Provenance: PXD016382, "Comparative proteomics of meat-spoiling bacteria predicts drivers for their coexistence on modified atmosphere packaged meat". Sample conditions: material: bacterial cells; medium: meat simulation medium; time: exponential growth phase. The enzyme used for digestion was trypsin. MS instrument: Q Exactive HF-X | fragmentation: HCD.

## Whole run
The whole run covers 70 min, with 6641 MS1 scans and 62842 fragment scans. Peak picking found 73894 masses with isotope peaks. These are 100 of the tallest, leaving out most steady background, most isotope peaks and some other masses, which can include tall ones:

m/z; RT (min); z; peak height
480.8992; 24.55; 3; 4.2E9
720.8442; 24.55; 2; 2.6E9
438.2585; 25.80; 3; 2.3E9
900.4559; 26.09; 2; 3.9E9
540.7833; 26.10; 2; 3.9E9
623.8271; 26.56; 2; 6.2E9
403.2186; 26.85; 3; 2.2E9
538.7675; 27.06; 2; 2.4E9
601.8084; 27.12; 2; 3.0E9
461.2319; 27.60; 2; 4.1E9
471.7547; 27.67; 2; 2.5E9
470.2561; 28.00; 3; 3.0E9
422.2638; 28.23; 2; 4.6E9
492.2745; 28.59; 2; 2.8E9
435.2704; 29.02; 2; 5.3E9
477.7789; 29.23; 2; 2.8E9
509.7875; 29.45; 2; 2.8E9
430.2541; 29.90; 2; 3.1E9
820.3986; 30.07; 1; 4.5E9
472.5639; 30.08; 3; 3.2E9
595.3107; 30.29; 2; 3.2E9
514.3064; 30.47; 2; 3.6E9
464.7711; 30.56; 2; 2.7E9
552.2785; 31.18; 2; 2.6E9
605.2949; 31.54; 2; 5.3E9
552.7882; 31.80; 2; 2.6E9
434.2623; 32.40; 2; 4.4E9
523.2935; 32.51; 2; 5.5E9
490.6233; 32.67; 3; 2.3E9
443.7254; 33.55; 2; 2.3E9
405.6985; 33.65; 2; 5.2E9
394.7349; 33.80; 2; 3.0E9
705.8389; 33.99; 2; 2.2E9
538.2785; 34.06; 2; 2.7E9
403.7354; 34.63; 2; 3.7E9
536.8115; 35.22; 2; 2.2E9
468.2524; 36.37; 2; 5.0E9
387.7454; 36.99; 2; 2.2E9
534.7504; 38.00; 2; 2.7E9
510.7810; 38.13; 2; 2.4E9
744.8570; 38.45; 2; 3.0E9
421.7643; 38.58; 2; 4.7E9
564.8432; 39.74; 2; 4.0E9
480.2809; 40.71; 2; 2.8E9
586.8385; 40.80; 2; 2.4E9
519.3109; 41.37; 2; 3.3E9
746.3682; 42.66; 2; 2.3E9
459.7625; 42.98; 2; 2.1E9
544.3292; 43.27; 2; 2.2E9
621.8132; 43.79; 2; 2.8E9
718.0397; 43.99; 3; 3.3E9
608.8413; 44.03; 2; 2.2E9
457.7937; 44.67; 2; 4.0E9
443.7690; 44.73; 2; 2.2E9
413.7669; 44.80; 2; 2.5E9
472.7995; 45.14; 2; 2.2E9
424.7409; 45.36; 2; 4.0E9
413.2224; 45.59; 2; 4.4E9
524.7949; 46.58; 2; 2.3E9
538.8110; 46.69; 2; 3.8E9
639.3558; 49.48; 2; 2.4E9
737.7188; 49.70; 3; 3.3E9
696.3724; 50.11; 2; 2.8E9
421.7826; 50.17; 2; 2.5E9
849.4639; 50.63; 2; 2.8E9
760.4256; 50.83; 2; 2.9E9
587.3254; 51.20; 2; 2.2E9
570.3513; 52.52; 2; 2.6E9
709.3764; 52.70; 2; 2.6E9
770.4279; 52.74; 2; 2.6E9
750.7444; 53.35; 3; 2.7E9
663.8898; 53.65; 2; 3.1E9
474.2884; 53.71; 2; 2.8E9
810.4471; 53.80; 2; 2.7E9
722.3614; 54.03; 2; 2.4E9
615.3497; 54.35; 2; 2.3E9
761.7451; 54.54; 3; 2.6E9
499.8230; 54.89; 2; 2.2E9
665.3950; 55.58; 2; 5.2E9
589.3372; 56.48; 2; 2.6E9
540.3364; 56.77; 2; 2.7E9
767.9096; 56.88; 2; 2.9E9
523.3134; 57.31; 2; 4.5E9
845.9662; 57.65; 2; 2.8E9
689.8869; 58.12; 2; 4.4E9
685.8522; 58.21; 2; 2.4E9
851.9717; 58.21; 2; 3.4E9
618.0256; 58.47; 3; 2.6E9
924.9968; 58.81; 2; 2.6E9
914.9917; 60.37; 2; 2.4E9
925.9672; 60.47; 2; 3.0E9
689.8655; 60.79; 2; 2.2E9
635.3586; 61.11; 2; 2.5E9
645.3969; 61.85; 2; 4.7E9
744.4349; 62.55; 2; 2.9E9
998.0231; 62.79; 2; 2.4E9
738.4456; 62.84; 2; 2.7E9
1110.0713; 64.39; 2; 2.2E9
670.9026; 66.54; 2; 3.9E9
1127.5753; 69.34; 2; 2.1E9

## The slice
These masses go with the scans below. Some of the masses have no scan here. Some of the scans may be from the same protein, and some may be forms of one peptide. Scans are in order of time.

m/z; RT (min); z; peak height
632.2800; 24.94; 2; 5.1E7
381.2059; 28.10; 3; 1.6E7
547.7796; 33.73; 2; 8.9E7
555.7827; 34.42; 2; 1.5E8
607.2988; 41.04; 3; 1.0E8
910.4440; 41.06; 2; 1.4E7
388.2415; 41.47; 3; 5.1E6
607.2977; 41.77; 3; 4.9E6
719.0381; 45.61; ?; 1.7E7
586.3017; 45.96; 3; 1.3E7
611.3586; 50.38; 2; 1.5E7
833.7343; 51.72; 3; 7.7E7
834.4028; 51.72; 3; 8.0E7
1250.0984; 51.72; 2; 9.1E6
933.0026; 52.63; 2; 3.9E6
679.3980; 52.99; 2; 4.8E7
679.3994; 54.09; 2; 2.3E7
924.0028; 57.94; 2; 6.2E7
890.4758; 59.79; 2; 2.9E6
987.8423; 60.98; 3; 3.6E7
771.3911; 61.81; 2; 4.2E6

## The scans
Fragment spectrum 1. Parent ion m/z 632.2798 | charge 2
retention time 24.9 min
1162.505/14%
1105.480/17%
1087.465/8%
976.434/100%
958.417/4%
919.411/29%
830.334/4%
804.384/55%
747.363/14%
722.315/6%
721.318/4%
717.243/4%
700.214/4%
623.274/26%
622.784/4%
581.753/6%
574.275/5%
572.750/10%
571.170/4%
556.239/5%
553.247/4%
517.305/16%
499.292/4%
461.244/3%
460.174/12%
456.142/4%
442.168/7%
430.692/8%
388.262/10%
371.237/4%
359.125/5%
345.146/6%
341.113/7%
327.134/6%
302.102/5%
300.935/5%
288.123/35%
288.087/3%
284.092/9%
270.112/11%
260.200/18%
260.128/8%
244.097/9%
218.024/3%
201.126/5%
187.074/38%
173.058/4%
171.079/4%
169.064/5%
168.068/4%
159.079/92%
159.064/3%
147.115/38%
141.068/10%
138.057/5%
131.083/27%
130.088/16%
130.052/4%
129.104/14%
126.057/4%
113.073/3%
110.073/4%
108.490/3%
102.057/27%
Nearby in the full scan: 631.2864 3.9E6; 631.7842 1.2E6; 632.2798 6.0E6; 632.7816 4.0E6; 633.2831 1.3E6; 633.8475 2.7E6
Call: TGEGDGDDEQIK - 99%
From: TerD family protein (RAK27_13135, A0AAW9K4D5)
Peak assignments:
102.057  immonium E
129.104  y1-18
130.088  y1-17
131.083  a2
141.068  b2-18
147.115  y1
159.079  b2
169.064  internal-GE-18
173.058  internal-GD
187.074  internal-GE
244.097  internal-GEG
260.128  a3
260.200  y2
270.112  b3-18
284.092  internal-EGD-18
288.087  internal-DGD
288.123  b3
302.102  internal-EGD
327.134  b4-18
345.146  b4
359.125  internal-GEGD
371.237  y3-17
388.262  y3
460.174  b5
499.292  y4-18
517.305  y4
553.247  y10^2
572.750  y11-18^2
581.753  y11^2
623.274  p-18^2
747.363  y6
804.384  y7
919.411  y8
958.417  y9-18
976.434  y9
1087.465  y10-18
1105.480  y10
1162.505  y11

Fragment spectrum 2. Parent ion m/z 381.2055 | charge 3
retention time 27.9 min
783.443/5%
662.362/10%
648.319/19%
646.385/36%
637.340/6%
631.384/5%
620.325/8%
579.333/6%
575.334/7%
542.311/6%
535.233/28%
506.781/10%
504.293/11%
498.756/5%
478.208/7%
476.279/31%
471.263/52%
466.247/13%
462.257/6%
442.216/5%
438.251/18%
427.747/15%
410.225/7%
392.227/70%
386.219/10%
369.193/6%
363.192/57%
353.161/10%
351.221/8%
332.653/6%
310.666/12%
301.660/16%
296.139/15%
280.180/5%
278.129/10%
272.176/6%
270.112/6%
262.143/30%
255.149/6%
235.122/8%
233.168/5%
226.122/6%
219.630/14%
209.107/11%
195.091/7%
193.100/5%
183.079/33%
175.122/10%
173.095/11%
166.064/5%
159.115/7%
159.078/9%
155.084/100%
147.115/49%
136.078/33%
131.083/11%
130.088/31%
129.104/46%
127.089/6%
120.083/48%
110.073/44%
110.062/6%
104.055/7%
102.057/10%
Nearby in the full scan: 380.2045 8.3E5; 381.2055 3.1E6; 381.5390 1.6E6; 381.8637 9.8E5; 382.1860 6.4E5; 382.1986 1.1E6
Call: EASAHGIITDK - 99%
From: DNA-directed RNA polymerase subunit alpha C-terminal domain-containing protein (RAK27_13110, A0AAW9K770)
Peak assignments:
102.057  a1
110.073  immonium H
129.104  y1-18
130.088  y1-17
131.083  internal-AS-28
147.115  y1
159.078  internal-AS
173.095  a2
183.079  b2-18
195.091  internal-HG
209.107  internal-AH
262.143  y2
270.112  b3-18
278.129  internal-SAH-18
296.139  internal-SAH
353.161  internal-SAHG
363.192  y3
392.227  y7^2
427.747  y8^2
462.257  y9-18^2
471.263  y9^2
476.279  y4
478.208  b5-18
506.781  y10^2
535.233  b6-18
646.385  y6
648.319  b7-18
783.443  y7

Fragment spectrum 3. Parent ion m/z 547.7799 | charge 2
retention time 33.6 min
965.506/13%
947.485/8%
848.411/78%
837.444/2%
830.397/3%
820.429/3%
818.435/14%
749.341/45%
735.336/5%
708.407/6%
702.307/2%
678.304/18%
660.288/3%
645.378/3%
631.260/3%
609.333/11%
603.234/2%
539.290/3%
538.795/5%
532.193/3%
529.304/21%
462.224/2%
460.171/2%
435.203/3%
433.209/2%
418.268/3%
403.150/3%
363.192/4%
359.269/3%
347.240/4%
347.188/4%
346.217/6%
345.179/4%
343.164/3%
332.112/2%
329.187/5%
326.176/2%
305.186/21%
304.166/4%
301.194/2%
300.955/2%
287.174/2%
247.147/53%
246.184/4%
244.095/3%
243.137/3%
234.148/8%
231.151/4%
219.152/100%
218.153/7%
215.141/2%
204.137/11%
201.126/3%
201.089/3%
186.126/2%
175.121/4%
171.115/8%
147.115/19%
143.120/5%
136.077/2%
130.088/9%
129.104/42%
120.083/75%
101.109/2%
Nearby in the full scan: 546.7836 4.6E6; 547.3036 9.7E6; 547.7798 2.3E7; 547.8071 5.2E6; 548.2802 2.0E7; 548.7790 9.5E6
Call: FVVAESDEAK - 99%
From: Nitroreductase family protein (RAK27_07095, A0AAW9K3Z7)
Peak assignments:
101.109  immonium K
120.083  immonium F
129.104  y1-18
130.088  y1-17
143.120  internal-VA-28
147.115  y1
171.115  internal-VA
201.089  internal-AE
201.126  y2-17
218.153  y2
219.152  a2
247.147  b2
329.187  y3-18
332.112  internal-ESD
346.217  b3
403.150  internal-AESD
462.224  y4
660.288  y6-18
678.304  y6
749.341  y7
830.397  y8-18
848.411  y8
947.485  y9
Probably co-isolated: KFTENDLVK (2+), giving y2 246.184, y3 359.269, b6 735.336, y7 818.435, y8 965.506

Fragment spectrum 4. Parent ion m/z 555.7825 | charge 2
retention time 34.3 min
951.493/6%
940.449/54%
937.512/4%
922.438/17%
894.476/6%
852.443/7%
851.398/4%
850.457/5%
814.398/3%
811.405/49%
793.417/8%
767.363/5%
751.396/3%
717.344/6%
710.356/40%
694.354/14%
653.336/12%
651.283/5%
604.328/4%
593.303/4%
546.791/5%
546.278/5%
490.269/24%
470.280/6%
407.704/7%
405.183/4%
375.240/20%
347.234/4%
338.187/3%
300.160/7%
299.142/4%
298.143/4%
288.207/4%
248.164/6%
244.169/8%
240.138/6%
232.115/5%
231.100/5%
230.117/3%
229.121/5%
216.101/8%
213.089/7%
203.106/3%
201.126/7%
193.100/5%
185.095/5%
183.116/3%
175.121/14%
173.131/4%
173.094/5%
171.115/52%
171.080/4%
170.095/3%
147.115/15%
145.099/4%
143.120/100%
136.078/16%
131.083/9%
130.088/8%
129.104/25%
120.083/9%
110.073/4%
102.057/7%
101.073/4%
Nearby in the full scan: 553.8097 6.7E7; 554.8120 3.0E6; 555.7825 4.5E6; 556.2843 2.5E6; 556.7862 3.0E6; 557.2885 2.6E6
Call: AVETGYDSIR - 99%
From: Nitroreductase family protein (RAK27_07095, A0AAW9K3Z7)
Peak assignments:
102.057  immonium E
136.078  immonium Y
143.120  a2
171.115  b2
173.131  internal-SI-28
175.121  y1
183.116  internal-SI-18
201.126  internal-SI
203.106  internal-ET-28
213.089  internal-ET-18
229.121  internal-VE
231.100  internal-ET
288.207  y2
300.160  b3
375.240  y3
490.269  y4
653.336  y5
710.356  y6
811.405  y7
922.438  y8-18
940.449  y8

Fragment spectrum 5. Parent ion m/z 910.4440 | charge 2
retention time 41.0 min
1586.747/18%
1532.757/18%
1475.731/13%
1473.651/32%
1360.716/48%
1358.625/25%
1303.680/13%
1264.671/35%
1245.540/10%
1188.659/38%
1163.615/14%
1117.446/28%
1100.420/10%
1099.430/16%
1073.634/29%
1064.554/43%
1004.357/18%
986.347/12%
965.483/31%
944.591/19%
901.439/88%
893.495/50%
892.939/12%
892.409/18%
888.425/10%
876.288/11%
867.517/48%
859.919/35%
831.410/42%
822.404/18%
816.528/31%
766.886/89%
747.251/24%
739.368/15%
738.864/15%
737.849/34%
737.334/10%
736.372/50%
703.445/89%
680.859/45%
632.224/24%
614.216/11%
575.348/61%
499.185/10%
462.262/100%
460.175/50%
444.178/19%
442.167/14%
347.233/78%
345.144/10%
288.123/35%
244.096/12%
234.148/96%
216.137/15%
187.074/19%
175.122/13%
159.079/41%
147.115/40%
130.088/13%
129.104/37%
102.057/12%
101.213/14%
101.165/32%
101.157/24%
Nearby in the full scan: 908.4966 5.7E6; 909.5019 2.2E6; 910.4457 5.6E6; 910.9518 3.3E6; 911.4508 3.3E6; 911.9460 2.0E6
Compared with scan 1, this peptide measures about 556.33 Da heavier. Shared peaks include that scan's b2, b3, b4, b5 and y1. Moved by the same mass: scan 1's y2 to 816.528 (y7 here), y3 to 944.591 (y8 here), y4 to 1073.634 (y9 here), y6 to 1303.680 (y11 here), y7 to 1360.716 (y12 here).
Call: TGEGDGDDEQIKIDLSK - 99%
From: TerD family protein (RAK27_13135, A0AAW9K4D5)
Peak assignments:
102.057  immonium E
129.104  y1-18
130.088  y1-17
147.115  y1
159.079  b2
187.074  internal-GE
216.137  y2-18
234.148  y2
244.096  internal-GEG
288.123  b3
345.144  b4
347.233  y3
442.167  b5-18
460.175  b5
462.262  y4
499.185  b6-18
575.348  y5
614.216  b7-18
632.224  b7
680.859  y12^2
703.445  y6
737.334  b14^2
747.251  b8
766.886  y14^2
816.528  y7
822.404  y15-18^2
831.410  y15^2
859.919  y16^2
901.439  p-18^2
944.591  y8
986.347  b10-18
1004.357  b10
1073.634  y9
1099.430  b11-18
1100.420  b11-17
1117.446  b11
1188.659  y10
1245.540  b12
1303.680  y11
1358.625  b13
1360.716  y12
1473.651  b14
1475.731  y13
1532.757  y14
1586.747  b15
Probably co-isolated: ANEEITVVTQPQSYNK (2+), giving b4 444.178, y6 736.372, y8 965.483, y9 1064.554, y10 1163.615, y11 1264.671

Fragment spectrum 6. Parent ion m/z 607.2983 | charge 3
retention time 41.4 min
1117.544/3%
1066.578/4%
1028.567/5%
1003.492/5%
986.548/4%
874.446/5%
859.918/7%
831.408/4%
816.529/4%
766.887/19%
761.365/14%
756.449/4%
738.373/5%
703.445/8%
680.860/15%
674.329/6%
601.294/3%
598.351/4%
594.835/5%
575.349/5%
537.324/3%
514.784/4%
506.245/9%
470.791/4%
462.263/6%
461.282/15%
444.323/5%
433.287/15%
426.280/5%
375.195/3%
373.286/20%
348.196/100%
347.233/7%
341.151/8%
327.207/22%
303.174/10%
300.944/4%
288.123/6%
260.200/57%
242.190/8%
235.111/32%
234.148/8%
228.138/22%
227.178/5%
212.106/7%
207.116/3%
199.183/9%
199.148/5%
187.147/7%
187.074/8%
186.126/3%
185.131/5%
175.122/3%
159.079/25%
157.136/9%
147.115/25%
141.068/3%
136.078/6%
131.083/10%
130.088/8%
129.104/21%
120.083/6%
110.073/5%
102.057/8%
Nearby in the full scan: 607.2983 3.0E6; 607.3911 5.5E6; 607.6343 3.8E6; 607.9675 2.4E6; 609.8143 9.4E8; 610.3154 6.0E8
The same neutral mass as scan 5, at another charge and at about the same time. The peaks in common include that scan's y4, y5, y6, y7, y12^2, y14^2, y15^2 and y16^2.
Call: TGEGDGDDEQIKIDLSK - 99%
From: TerD family protein (RAK27_13135, A0AAW9K4D5)
Peak assignments:
102.057  immonium E
129.104  y1-18
130.088  y1-17
131.083  a2
141.068  b2-18
147.115  y1
159.079  b2
234.148  y2
288.123  b3
347.233  y3
462.263  y4
537.324  y9^2
575.349  y5
594.835  y10^2
601.294  p-18^3
680.860  y12^2
703.445  y6
738.373  y13^2
766.887  y14^2
816.529  y7
831.408  y15^2
859.918  y16^2

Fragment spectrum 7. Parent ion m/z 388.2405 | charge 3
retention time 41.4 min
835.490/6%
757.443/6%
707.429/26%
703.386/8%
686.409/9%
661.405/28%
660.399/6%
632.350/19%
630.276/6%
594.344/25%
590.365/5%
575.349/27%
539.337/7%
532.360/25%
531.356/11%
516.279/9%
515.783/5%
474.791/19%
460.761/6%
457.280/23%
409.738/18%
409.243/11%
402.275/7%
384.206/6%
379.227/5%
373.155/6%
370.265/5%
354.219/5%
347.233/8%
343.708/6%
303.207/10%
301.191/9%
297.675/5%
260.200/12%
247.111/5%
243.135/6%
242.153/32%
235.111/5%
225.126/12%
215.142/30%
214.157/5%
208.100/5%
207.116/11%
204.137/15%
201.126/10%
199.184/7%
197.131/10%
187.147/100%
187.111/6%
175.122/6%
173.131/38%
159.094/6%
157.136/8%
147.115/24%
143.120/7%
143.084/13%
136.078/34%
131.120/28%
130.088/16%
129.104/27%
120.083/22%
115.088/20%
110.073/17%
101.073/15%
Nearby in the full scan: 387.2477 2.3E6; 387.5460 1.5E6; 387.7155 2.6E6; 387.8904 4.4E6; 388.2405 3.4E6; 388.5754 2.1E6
Call: TLLQIHGVGPK - 99%
From: DNA-directed RNA polymerase subunit alpha C-terminal domain-containing protein (RAK27_13110, A0AAW9K770)
Peak assignments:
101.073  immonium Q
110.073  immonium H
129.104  y1-18
130.088  y1-17
147.115  y1
187.147  a2
197.131  b2-18
215.142  b2
297.675  y6^2
301.191  y3
354.219  y7^2
409.738  y8-17^2
457.280  y5
474.791  y9^2
594.344  y6
707.429  y7
835.490  y8
Probably co-isolated: LQYAFHVVGK (3+), giving y2 204.137, b2 242.153, y3 303.207, y4 402.275, y5 539.337, y6 686.409, y7 757.443

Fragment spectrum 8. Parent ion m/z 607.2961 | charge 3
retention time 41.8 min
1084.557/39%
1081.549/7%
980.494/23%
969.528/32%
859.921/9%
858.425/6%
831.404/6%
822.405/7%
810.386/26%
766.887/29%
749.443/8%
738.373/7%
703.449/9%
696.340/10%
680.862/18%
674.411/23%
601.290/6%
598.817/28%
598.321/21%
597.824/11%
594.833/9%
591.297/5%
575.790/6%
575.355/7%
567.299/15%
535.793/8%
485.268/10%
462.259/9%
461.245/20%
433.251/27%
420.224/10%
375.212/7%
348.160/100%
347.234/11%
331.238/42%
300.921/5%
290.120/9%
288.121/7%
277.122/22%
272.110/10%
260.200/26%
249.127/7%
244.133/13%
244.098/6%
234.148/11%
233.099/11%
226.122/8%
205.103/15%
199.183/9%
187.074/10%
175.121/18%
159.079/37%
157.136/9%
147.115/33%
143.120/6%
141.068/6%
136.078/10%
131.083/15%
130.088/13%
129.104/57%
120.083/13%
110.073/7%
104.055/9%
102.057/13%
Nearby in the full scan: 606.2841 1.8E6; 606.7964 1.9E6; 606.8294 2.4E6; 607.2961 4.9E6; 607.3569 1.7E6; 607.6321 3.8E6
The same precursor as scan 6 and at about the same time. The peaks in common include that scan's y4, y6, y10^2, y12^2, y13^2, y14^2, y15^2 and y16^2.
Call: TGEGDGDDEQIKIDLSK - 99%
From: TerD family protein (RAK27_13135, A0AAW9K4D5)
Peak assignments:
102.057  immonium E
129.104  y1-18
130.088  y1-17
131.083  a2
141.068  b2-18
147.115  y1
159.079  b2
234.148  y2
244.098  internal-GEG
288.121  b3
347.234  y3
462.259  y4
594.833  y10^2
601.290  p-18^3
680.862  y12^2
703.449  y6
738.373  y13^2
766.887  y14^2
822.405  y15-18^2
831.404  y15^2
859.921  y16^2

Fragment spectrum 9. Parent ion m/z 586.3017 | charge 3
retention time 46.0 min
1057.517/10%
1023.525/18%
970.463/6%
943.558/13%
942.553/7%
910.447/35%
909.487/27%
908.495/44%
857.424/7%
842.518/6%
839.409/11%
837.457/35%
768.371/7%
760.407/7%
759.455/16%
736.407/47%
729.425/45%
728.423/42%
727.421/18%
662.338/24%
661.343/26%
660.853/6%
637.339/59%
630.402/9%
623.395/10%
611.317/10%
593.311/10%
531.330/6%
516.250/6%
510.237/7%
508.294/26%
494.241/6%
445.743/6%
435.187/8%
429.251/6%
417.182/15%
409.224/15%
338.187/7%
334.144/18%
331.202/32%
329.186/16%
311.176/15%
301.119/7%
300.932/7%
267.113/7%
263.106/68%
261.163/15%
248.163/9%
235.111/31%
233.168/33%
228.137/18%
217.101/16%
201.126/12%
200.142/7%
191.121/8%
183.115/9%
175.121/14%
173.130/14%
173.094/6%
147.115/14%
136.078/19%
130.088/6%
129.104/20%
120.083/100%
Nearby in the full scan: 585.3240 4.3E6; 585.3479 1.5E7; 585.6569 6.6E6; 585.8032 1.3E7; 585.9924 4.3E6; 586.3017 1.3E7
Call: no peptide assigned

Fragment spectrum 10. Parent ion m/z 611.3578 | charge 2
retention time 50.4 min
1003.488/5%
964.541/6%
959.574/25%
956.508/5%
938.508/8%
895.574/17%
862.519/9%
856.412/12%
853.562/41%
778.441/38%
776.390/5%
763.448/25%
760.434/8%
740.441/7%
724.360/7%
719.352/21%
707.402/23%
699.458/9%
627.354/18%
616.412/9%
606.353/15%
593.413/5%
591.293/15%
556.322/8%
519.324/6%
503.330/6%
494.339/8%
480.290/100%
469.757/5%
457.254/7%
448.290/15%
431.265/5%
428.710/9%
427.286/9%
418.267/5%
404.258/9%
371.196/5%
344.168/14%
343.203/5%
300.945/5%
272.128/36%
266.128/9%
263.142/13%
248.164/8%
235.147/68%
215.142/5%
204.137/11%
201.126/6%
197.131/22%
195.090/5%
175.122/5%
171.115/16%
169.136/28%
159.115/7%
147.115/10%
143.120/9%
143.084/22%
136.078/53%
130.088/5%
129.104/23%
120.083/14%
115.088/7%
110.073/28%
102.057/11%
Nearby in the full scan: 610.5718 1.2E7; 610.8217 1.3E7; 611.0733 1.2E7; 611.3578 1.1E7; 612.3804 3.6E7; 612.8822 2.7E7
Call: YVPVM[+15.9949]IVSIGK - 95%
From: Nitroreductase family protein (RAK27_07095, A0AAW9K3Z7)
Peak assignments:
129.104  y1-18
130.088  y1-17
136.078  immonium Y
147.115  y1
204.137  y2
235.147  a2
263.142  b2
344.168  internal-PVM[+15.9949]
404.258  y4
448.290  y9-64^2
457.254  internal-PVM[+15.9949]I
480.290  y9^2
503.330  y5
556.322  internal-PVM[+15.9949]IV
616.412  y6
763.448  y7
862.519  y8
895.574  y9-64
959.574  y9

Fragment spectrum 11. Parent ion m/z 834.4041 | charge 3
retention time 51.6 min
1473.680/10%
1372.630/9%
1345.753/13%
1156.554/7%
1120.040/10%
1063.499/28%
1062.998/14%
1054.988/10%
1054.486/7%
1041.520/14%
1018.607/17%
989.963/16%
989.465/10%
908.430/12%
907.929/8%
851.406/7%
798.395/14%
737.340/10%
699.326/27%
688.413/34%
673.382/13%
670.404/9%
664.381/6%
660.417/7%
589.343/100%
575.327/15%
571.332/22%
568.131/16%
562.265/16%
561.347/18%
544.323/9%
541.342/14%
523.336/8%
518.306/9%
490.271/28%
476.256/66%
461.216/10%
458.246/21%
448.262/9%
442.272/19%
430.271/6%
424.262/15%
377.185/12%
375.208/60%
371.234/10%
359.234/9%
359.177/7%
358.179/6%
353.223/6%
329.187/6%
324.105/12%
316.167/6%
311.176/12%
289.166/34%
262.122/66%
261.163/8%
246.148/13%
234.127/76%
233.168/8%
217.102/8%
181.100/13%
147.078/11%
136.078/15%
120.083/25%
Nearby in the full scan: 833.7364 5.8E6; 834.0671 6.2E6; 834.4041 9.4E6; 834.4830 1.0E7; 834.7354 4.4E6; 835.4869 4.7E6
Call: NFIFYNNLTSEDGSVVHTGDNR as its M+2 isotope - 98%
From: TerD family protein (RAK27_13135, A0AAW9K4D5)
Peak assignments:
120.083  immonium F
136.078  immonium Y
234.127  a2
262.122  b2
289.166  y2
311.176  internal-NLT-18
329.187  internal-NLT
358.179  b3-17
375.208  b3
461.216  y4
562.265  y5
699.326  y6
737.340  y14^2
798.395  y7
907.929  y17^2
908.430  y17^2 iso1
989.465  y18^2
989.963  y18^2 iso1
1041.520  y10
1054.486  y19-17^2
1054.988  y19-17^2 iso1
1062.998  y19^2
1063.499  y19^2 iso1
1156.554  y11
1372.630  y13
1473.680  y14

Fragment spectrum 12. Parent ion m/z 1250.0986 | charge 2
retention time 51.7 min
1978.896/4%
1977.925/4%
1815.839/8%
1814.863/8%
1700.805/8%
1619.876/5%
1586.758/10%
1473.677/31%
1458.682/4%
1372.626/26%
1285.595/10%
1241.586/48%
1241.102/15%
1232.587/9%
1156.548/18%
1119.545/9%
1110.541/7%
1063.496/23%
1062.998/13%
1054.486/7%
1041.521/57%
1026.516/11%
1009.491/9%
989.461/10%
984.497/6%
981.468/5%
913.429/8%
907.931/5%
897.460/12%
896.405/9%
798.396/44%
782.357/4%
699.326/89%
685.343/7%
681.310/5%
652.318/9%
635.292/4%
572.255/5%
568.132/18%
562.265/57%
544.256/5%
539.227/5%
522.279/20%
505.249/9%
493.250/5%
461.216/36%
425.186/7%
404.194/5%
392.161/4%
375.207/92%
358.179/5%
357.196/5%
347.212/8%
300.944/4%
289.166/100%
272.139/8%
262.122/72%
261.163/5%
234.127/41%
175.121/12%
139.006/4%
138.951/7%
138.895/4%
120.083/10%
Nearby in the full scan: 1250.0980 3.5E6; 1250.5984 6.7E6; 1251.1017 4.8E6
Call: NFIFYNNLTSEDGSVVHTGDNR - 99%
From: TerD family protein (RAK27_13135, A0AAW9K4D5)
Peak assignments:
120.083  immonium F
175.121  y1
234.127  a2
261.163  internal-FI
262.122  b2
272.139  y2-17
289.166  y2
347.212  a3
357.196  b3-18
358.179  b3-17
375.207  b3
392.161  internal-YNN
404.194  y3
425.186  internal-FYN
461.216  y4
505.249  b4-17
522.279  b4
544.256  y5-18
562.265  y5
681.310  y6-18
685.343  b5
699.326  y6
782.357  b6-17
798.396  y7
896.405  b7-17
897.460  y8
907.931  y17^2
913.429  b7
984.497  y9
989.461  y18^2
1009.491  b8-17
1026.516  b8
1041.521  y10
1054.486  y19-17^2
1062.998  y19^2
1063.496  y19^2 iso1
1110.541  b9-17
1119.545  y20^2
1156.548  y11
1241.102  p-18^2
1241.586  p-17^2
1285.595  y12
1372.626  y13
1458.682  b12
1473.677  y14
1586.758  y15
1700.805  y16
1814.863  y17
1977.925  y18

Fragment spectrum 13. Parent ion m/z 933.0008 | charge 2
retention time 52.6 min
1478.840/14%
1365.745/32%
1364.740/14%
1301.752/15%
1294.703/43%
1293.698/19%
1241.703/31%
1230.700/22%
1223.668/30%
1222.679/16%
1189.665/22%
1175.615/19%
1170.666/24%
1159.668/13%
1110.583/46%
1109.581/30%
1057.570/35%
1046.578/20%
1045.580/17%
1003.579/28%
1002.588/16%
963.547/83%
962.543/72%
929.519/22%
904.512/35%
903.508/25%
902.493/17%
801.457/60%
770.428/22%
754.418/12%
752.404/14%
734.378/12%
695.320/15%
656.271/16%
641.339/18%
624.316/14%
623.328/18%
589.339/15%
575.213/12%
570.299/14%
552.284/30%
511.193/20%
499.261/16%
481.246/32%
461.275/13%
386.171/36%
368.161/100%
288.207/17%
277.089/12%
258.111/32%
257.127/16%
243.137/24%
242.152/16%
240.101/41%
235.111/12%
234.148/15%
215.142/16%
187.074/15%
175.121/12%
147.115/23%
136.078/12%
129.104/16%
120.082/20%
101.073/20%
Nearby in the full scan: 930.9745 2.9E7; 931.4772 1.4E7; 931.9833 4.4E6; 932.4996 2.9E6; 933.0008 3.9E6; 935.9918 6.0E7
Call: EQQLAAIM[+15.9949]PLYQNLSK as its M+2 isotope - 99%
From: Nitroreductase family protein (RAK27_07095, A0AAW9K3Z7)
Peak assignments:
101.073  immonium Q
129.104  y1-18
136.078  immonium Y
147.115  y1
234.148  y2
240.101  b2-18
258.111  b2
368.161  b3-18
386.171  b3
461.275  y4
481.246  b4-18
499.261  b4
552.284  b5-18
570.299  b5
589.339  y5
623.328  b6-18
641.339  b6
752.404  y6
754.418  b7
962.543  y8
963.547  y8 iso1
1045.580  y9-64
1046.578  y9-64 iso1
1109.581  y9
1110.583  y9 iso1
1293.698  y11
1294.703  y11 iso1
1364.740  y12
1365.745  y12 iso1

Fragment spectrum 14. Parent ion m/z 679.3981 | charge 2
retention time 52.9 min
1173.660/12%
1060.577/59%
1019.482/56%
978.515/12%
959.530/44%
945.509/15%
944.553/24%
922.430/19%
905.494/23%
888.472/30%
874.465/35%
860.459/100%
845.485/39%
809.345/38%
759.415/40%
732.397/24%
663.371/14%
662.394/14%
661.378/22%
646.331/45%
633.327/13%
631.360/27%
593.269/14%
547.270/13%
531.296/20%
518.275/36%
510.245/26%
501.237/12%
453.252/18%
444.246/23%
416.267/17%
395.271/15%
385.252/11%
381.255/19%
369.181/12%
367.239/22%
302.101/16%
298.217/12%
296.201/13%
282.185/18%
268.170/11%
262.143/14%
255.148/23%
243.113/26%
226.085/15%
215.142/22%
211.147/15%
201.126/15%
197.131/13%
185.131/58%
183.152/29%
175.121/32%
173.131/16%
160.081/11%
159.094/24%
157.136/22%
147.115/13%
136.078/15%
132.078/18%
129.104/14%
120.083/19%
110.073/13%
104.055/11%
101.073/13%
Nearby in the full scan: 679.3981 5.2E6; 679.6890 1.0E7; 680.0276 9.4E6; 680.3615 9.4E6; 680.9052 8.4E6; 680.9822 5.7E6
Call: IAITVTIDDAVAR - 99%
From: TerD family protein (RAK27_13135, A0AAW9K4D5)
Peak assignments:
157.136  a2
175.121  y1
185.131  b2
298.217  b3
302.101  internal-DDA
381.255  b4-18
385.252  internal-AITV
416.267  y4
531.296  y5
646.331  y6
759.415  y7
860.459  y8
959.530  y9
1060.577  y10
1173.660  y11

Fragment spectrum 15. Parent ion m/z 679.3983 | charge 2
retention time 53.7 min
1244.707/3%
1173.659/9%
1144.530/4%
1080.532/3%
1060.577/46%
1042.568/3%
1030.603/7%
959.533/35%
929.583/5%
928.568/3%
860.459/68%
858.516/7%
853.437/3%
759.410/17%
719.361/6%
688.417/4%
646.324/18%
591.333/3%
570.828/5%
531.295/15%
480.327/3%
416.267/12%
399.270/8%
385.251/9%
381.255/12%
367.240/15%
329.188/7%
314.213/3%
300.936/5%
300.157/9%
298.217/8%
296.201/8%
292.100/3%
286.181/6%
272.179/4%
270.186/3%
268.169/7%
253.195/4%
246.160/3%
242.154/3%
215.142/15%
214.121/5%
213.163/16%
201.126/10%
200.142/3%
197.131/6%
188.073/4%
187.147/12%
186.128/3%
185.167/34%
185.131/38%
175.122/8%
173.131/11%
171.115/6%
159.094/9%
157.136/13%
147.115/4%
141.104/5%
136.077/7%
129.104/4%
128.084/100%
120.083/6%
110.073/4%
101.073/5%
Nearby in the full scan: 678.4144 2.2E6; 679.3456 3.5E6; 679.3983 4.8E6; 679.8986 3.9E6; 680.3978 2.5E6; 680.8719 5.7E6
The same precursor as scan 14. The peaks in common include scan 14's y4, y5, y6, y7, y8, y9, y10 and y11.
Call: IAITVTIDDAVAR - 99%
From: TerD family protein (RAK27_13135, A0AAW9K4D5)
Peak assignments:
157.136  a2
171.115  internal-AV
173.131  internal-TV-28
175.122  y1
185.131  b2
187.147  internal-IT-28
197.131  internal-IT-18
201.126  internal-TV
215.142  internal-IT
242.154  internal-AVA
246.160  y2
268.169  internal-AIT-18
286.181  internal-AIT
296.201  internal-ITV-18
298.217  b3
314.213  internal-ITV
381.255  b4-18
385.251  internal-AITV
399.270  b4
416.267  y4
480.327  b5-18
531.295  y5
646.324  y6
759.410  y7
860.459  y8
959.533  y9
1042.568  y10-18
1060.577  y10
1173.659  y11
1244.707  y12

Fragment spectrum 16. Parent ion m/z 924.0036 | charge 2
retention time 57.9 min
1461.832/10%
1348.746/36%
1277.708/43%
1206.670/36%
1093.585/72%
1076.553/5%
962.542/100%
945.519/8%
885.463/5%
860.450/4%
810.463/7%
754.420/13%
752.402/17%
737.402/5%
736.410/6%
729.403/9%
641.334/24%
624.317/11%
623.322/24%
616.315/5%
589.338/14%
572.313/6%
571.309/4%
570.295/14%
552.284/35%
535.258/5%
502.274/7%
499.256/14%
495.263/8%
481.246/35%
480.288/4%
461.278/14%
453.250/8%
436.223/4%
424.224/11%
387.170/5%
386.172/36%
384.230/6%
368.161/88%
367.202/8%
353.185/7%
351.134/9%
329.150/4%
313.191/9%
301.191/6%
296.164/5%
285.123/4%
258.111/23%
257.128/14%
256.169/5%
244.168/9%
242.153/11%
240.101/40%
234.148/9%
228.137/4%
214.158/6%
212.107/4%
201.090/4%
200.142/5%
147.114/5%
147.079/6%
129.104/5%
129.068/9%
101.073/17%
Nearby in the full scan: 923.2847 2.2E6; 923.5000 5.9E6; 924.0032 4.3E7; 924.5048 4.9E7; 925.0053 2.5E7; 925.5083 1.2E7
Call: EQQLAAIMPLYQNLSK - 99%
From: Nitroreductase family protein (RAK27_07095, A0AAW9K3Z7)
Peak assignments:
101.073  immonium Q
129.104  y1-18
147.114  y1
200.142  internal-NL-28
214.158  internal-QL-28
228.137  internal-NL
234.148  y2
240.101  b2-18
242.153  internal-QL
256.169  internal-LAA
257.128  internal-QQ
258.111  b2
313.191  internal-QLA
368.161  b3-18
384.230  internal-QLAA
386.172  b3
461.278  y4
481.246  b4-18
499.256  b4
502.274  internal-PLYQ
552.284  b5-18
570.295  b5
572.313  y5-17
589.338  y5
616.315  internal-PLYQN
623.322  b6-18
641.334  b6
729.403  internal-PLYQNL
736.410  b7-18
752.402  y6
754.420  b7
885.463  b8
945.519  y8-17
962.542  y8
1076.553  y9-17
1093.585  y9
1206.670  y10
1277.708  y11
1348.746  y12
1461.832  y13

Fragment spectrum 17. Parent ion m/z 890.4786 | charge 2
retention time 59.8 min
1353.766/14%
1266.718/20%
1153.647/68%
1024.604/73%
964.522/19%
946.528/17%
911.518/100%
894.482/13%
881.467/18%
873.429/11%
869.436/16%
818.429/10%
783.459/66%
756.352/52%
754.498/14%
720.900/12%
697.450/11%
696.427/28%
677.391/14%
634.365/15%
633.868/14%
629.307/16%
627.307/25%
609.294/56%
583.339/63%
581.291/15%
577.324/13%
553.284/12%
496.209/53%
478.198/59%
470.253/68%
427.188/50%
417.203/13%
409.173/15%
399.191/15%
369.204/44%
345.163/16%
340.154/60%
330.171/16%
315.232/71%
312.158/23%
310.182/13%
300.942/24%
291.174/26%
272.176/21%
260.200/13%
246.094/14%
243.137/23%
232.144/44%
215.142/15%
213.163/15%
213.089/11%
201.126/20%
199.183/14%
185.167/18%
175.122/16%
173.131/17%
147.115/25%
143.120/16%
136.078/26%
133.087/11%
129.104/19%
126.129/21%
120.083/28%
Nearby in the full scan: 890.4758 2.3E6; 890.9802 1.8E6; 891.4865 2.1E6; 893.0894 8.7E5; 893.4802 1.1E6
Call: [-17.0265]-QDLSSLEIQSILTHGR - 99%
From: DNA-directed RNA polymerase subunit alpha C-terminal domain-containing protein (RAK27_13110, A0AAW9K770)
Peak assignments:
173.131  internal-LS-28
175.122  y1
201.126  internal-LS
215.142  internal-LT
232.144  y2
243.137  internal-LE
312.158  a3
330.171  internal-SLE
340.154  b3
369.204  y3
399.191  a4
409.173  b4-18
417.203  internal-SSLE
427.188  b4
470.253  y4
496.209  b5-18
577.324  y10^2
583.339  y5
609.294  b6-18
627.307  b6
633.868  y11^2
634.365  y11^2 iso1
677.391  y12^2
696.427  y6
720.900  y13^2
756.352  b7
783.459  y7
869.436  b8
881.467  p-18^2
911.518  y8
1024.604  y9
1153.647  y10
1353.766  y12

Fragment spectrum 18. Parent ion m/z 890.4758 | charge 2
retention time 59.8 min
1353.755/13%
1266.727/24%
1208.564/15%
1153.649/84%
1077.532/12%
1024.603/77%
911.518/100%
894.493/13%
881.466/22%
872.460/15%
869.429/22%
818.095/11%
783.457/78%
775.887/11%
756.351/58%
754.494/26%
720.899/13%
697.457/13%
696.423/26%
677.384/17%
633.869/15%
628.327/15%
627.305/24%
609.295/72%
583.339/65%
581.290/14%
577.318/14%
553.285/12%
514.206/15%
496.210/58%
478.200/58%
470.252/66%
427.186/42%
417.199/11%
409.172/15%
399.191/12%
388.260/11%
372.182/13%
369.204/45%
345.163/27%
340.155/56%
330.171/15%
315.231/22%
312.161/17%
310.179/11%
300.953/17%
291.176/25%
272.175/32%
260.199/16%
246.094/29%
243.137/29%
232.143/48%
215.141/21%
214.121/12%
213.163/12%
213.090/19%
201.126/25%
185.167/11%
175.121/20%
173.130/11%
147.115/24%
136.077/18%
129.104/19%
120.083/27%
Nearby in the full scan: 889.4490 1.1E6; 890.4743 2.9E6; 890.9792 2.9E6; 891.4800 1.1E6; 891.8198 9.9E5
The same precursor as scan 17 and at about the same time. The peaks in common include that scan's y8, y9, y10, y10^2, y11^2, y12, y12^2 and y13^2.
Call: [-17.0265]-QDLSSLEIQSILTHGR - 99%
From: DNA-directed RNA polymerase subunit alpha C-terminal domain-containing protein (RAK27_13110, A0AAW9K770)
Peak assignments:
173.130  internal-LS-28
175.121  y1
201.126  internal-LS
215.141  internal-LT
232.143  y2
243.137  internal-LE
312.161  a3
330.171  internal-SLE
340.155  b3
369.204  y3
399.191  a4
409.172  b4-18
427.186  b4
470.252  y4
496.210  b5-18
577.318  y10^2
583.339  y5
609.295  b6-18
627.305  b6
633.869  y11^2
677.384  y12^2
696.423  y6
720.899  y13^2
756.351  b7
783.457  y7
869.429  b8
881.466  p-18^2
894.493  y8-17
911.518  y8
1024.603  y9
1153.649  y10
1266.727  y11
1353.755  y12

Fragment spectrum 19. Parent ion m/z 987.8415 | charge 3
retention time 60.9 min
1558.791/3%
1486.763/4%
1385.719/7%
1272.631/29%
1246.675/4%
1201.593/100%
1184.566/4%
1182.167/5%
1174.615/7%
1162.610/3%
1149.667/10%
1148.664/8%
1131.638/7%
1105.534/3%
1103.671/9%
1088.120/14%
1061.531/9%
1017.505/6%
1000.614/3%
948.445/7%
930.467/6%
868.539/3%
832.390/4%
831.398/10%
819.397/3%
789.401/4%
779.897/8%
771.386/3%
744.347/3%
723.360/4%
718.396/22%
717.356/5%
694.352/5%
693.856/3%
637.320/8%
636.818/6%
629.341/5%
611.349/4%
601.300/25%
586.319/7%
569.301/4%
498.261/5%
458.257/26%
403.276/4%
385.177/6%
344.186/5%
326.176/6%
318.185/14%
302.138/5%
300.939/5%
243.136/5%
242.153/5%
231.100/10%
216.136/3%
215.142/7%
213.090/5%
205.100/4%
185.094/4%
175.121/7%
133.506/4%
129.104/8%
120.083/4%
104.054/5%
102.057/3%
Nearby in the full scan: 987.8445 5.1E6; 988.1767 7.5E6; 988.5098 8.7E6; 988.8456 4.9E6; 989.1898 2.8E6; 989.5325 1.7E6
Call: ISKEEMTEILTEATLAPSSVNMQPWR - 99%
From: Nitroreductase family protein (RAK27_07095, A0AAW9K3Z7)
Peak assignments:
102.057  immonium E
104.054  immonium M
175.121  y1
185.094  internal-PS
213.090  internal-TE-18
215.142  internal-LT
216.136  internal-SK
231.100  internal-TE
243.136  internal-EI
302.138  internal-TEA
326.176  internal-TEI-18
344.186  internal-TEI
569.301  b5-18
586.319  y4
601.300  y10^2
636.818  y11^2
637.320  y11^2 iso1
693.856  b12-18^2
694.352  b12-18^2 iso1
717.356  y5
779.897  b14-18^2
819.397  b7
831.398  y6
930.467  y7
948.445  b8
1017.505  y8
1061.531  b9
1174.615  b10
1184.566  y10-17
1201.593  y10
1272.631  y11
1385.719  y12
1486.763  y13
1558.791  b14-18

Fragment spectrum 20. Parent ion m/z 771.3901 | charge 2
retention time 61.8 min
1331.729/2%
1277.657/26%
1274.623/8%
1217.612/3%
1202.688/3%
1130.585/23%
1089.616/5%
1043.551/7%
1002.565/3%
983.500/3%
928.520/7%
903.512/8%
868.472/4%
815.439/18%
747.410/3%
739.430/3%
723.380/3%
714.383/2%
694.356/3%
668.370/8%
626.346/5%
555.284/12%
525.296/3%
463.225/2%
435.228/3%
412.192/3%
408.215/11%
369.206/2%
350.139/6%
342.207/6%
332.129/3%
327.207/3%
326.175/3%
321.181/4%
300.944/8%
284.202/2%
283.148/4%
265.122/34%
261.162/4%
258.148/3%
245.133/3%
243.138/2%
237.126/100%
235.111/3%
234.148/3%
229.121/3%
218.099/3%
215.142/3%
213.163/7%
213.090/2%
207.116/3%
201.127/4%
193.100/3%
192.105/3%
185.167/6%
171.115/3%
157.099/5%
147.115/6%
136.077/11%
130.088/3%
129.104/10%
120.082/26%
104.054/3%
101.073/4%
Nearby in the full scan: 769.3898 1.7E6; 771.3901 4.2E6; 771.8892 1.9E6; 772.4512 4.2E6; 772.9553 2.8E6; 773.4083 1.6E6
Call: TYFSDIFLFSSSK - 99%
From: DNA-directed RNA polymerase subunit alpha C-terminal domain-containing protein (RAK27_13110, A0AAW9K770)
Peak assignments:
120.082  immonium F
129.104  y1-18
130.088  y1-17
136.077  immonium Y
147.115  y1
201.127  internal-DI-28
207.116  internal-FS-28
229.121  internal-DI
234.148  y2
235.111  internal-FS
237.126  a2
261.162  internal-IF
265.122  b2
321.181  y3
326.175  y6-17^2
332.129  internal-FSD-18
350.139  internal-FSD
408.215  y4
412.192  b3
435.228  internal-LFSS
463.225  internal-FSDI
555.284  y5
668.370  y6
815.439  y7
928.520  y8
1043.551  y9
1130.585  y10
1277.657  y11

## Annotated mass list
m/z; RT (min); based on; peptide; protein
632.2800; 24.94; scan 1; TGEGDGDDEQIK; TerD family protein (A0AAW9K4D5)
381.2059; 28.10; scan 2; EASAHGIITDK; DNA-directed RNA polymerase subunit alpha C-terminal domain-containing protein (A0AAW9K770)
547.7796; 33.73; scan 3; FVVAESDEAK; Nitroreductase family protein (A0AAW9K3Z7)
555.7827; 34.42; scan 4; AVETGYDSIR; Nitroreductase family protein (A0AAW9K3Z7)
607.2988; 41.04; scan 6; TGEGDGDDEQIKIDLSK; TerD family protein (A0AAW9K4D5)
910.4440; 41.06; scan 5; TGEGDGDDEQIKIDLSK; TerD family protein (A0AAW9K4D5)
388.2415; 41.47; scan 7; TLLQIHGVGPK; DNA-directed RNA polymerase subunit alpha C-terminal domain-containing protein (A0AAW9K770)
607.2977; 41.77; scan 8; TGEGDGDDEQIKIDLSK; TerD family protein (A0AAW9K4D5)
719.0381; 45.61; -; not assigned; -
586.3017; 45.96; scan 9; not assigned; -
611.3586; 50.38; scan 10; YVPVM[+15.9949]IVSIGK; Nitroreductase family protein (A0AAW9K3Z7)
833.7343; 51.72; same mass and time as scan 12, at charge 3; NFIFYNNLTSEDGSVVHTGDNR; TerD family protein (A0AAW9K4D5)
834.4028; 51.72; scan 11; NFIFYNNLTSEDGSVVHTGDNR as its M+2 isotope; TerD family protein (A0AAW9K4D5)
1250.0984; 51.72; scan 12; NFIFYNNLTSEDGSVVHTGDNR; TerD family protein (A0AAW9K4D5)
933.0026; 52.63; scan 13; EQQLAAIM[+15.9949]PLYQNLSK as its M+2 isotope; Nitroreductase family protein (A0AAW9K3Z7)
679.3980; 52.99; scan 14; IAITVTIDDAVAR; TerD family protein (A0AAW9K4D5)
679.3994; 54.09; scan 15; IAITVTIDDAVAR; TerD family protein (A0AAW9K4D5)
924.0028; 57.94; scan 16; EQQLAAIMPLYQNLSK; Nitroreductase family protein (A0AAW9K3Z7)
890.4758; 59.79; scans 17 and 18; [-17.0265]-QDLSSLEIQSILTHGR; DNA-directed RNA polymerase subunit alpha C-terminal domain-containing protein (A0AAW9K770)
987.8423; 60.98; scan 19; ISKEEMTEILTEATLAPSSVNMQPWR; Nitroreductase family protein (A0AAW9K3Z7)
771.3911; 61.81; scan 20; TYFSDIFLFSSSK; DNA-directed RNA polymerase subunit alpha C-terminal domain-containing protein (A0AAW9K770)

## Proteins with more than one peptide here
- Scans 1, 5, 6, 8, 11, 12, 14 and 15: 4 peptides of TerD family protein (RAK27_13135, A0AAW9K4D5). These scans cover residues 60-98 and 106-118 of its 193 residues.
- Scans 2, 7, 17, 18 and 20: 4 peptides of DNA-directed RNA polymerase subunit alpha C-terminal domain-containing protein (RAK27_13110, A0AAW9K770). These scans cover residues 33-43, 134-160 and 165-177 of its 205 residues.
- Scans 3, 4, 10, 13, 16 and 19: 5 peptides of Nitroreductase family protein (RAK27_07095, A0AAW9K3Z7). These scans cover residues 26-61, 113-128 and 179-199 of its 209 residues.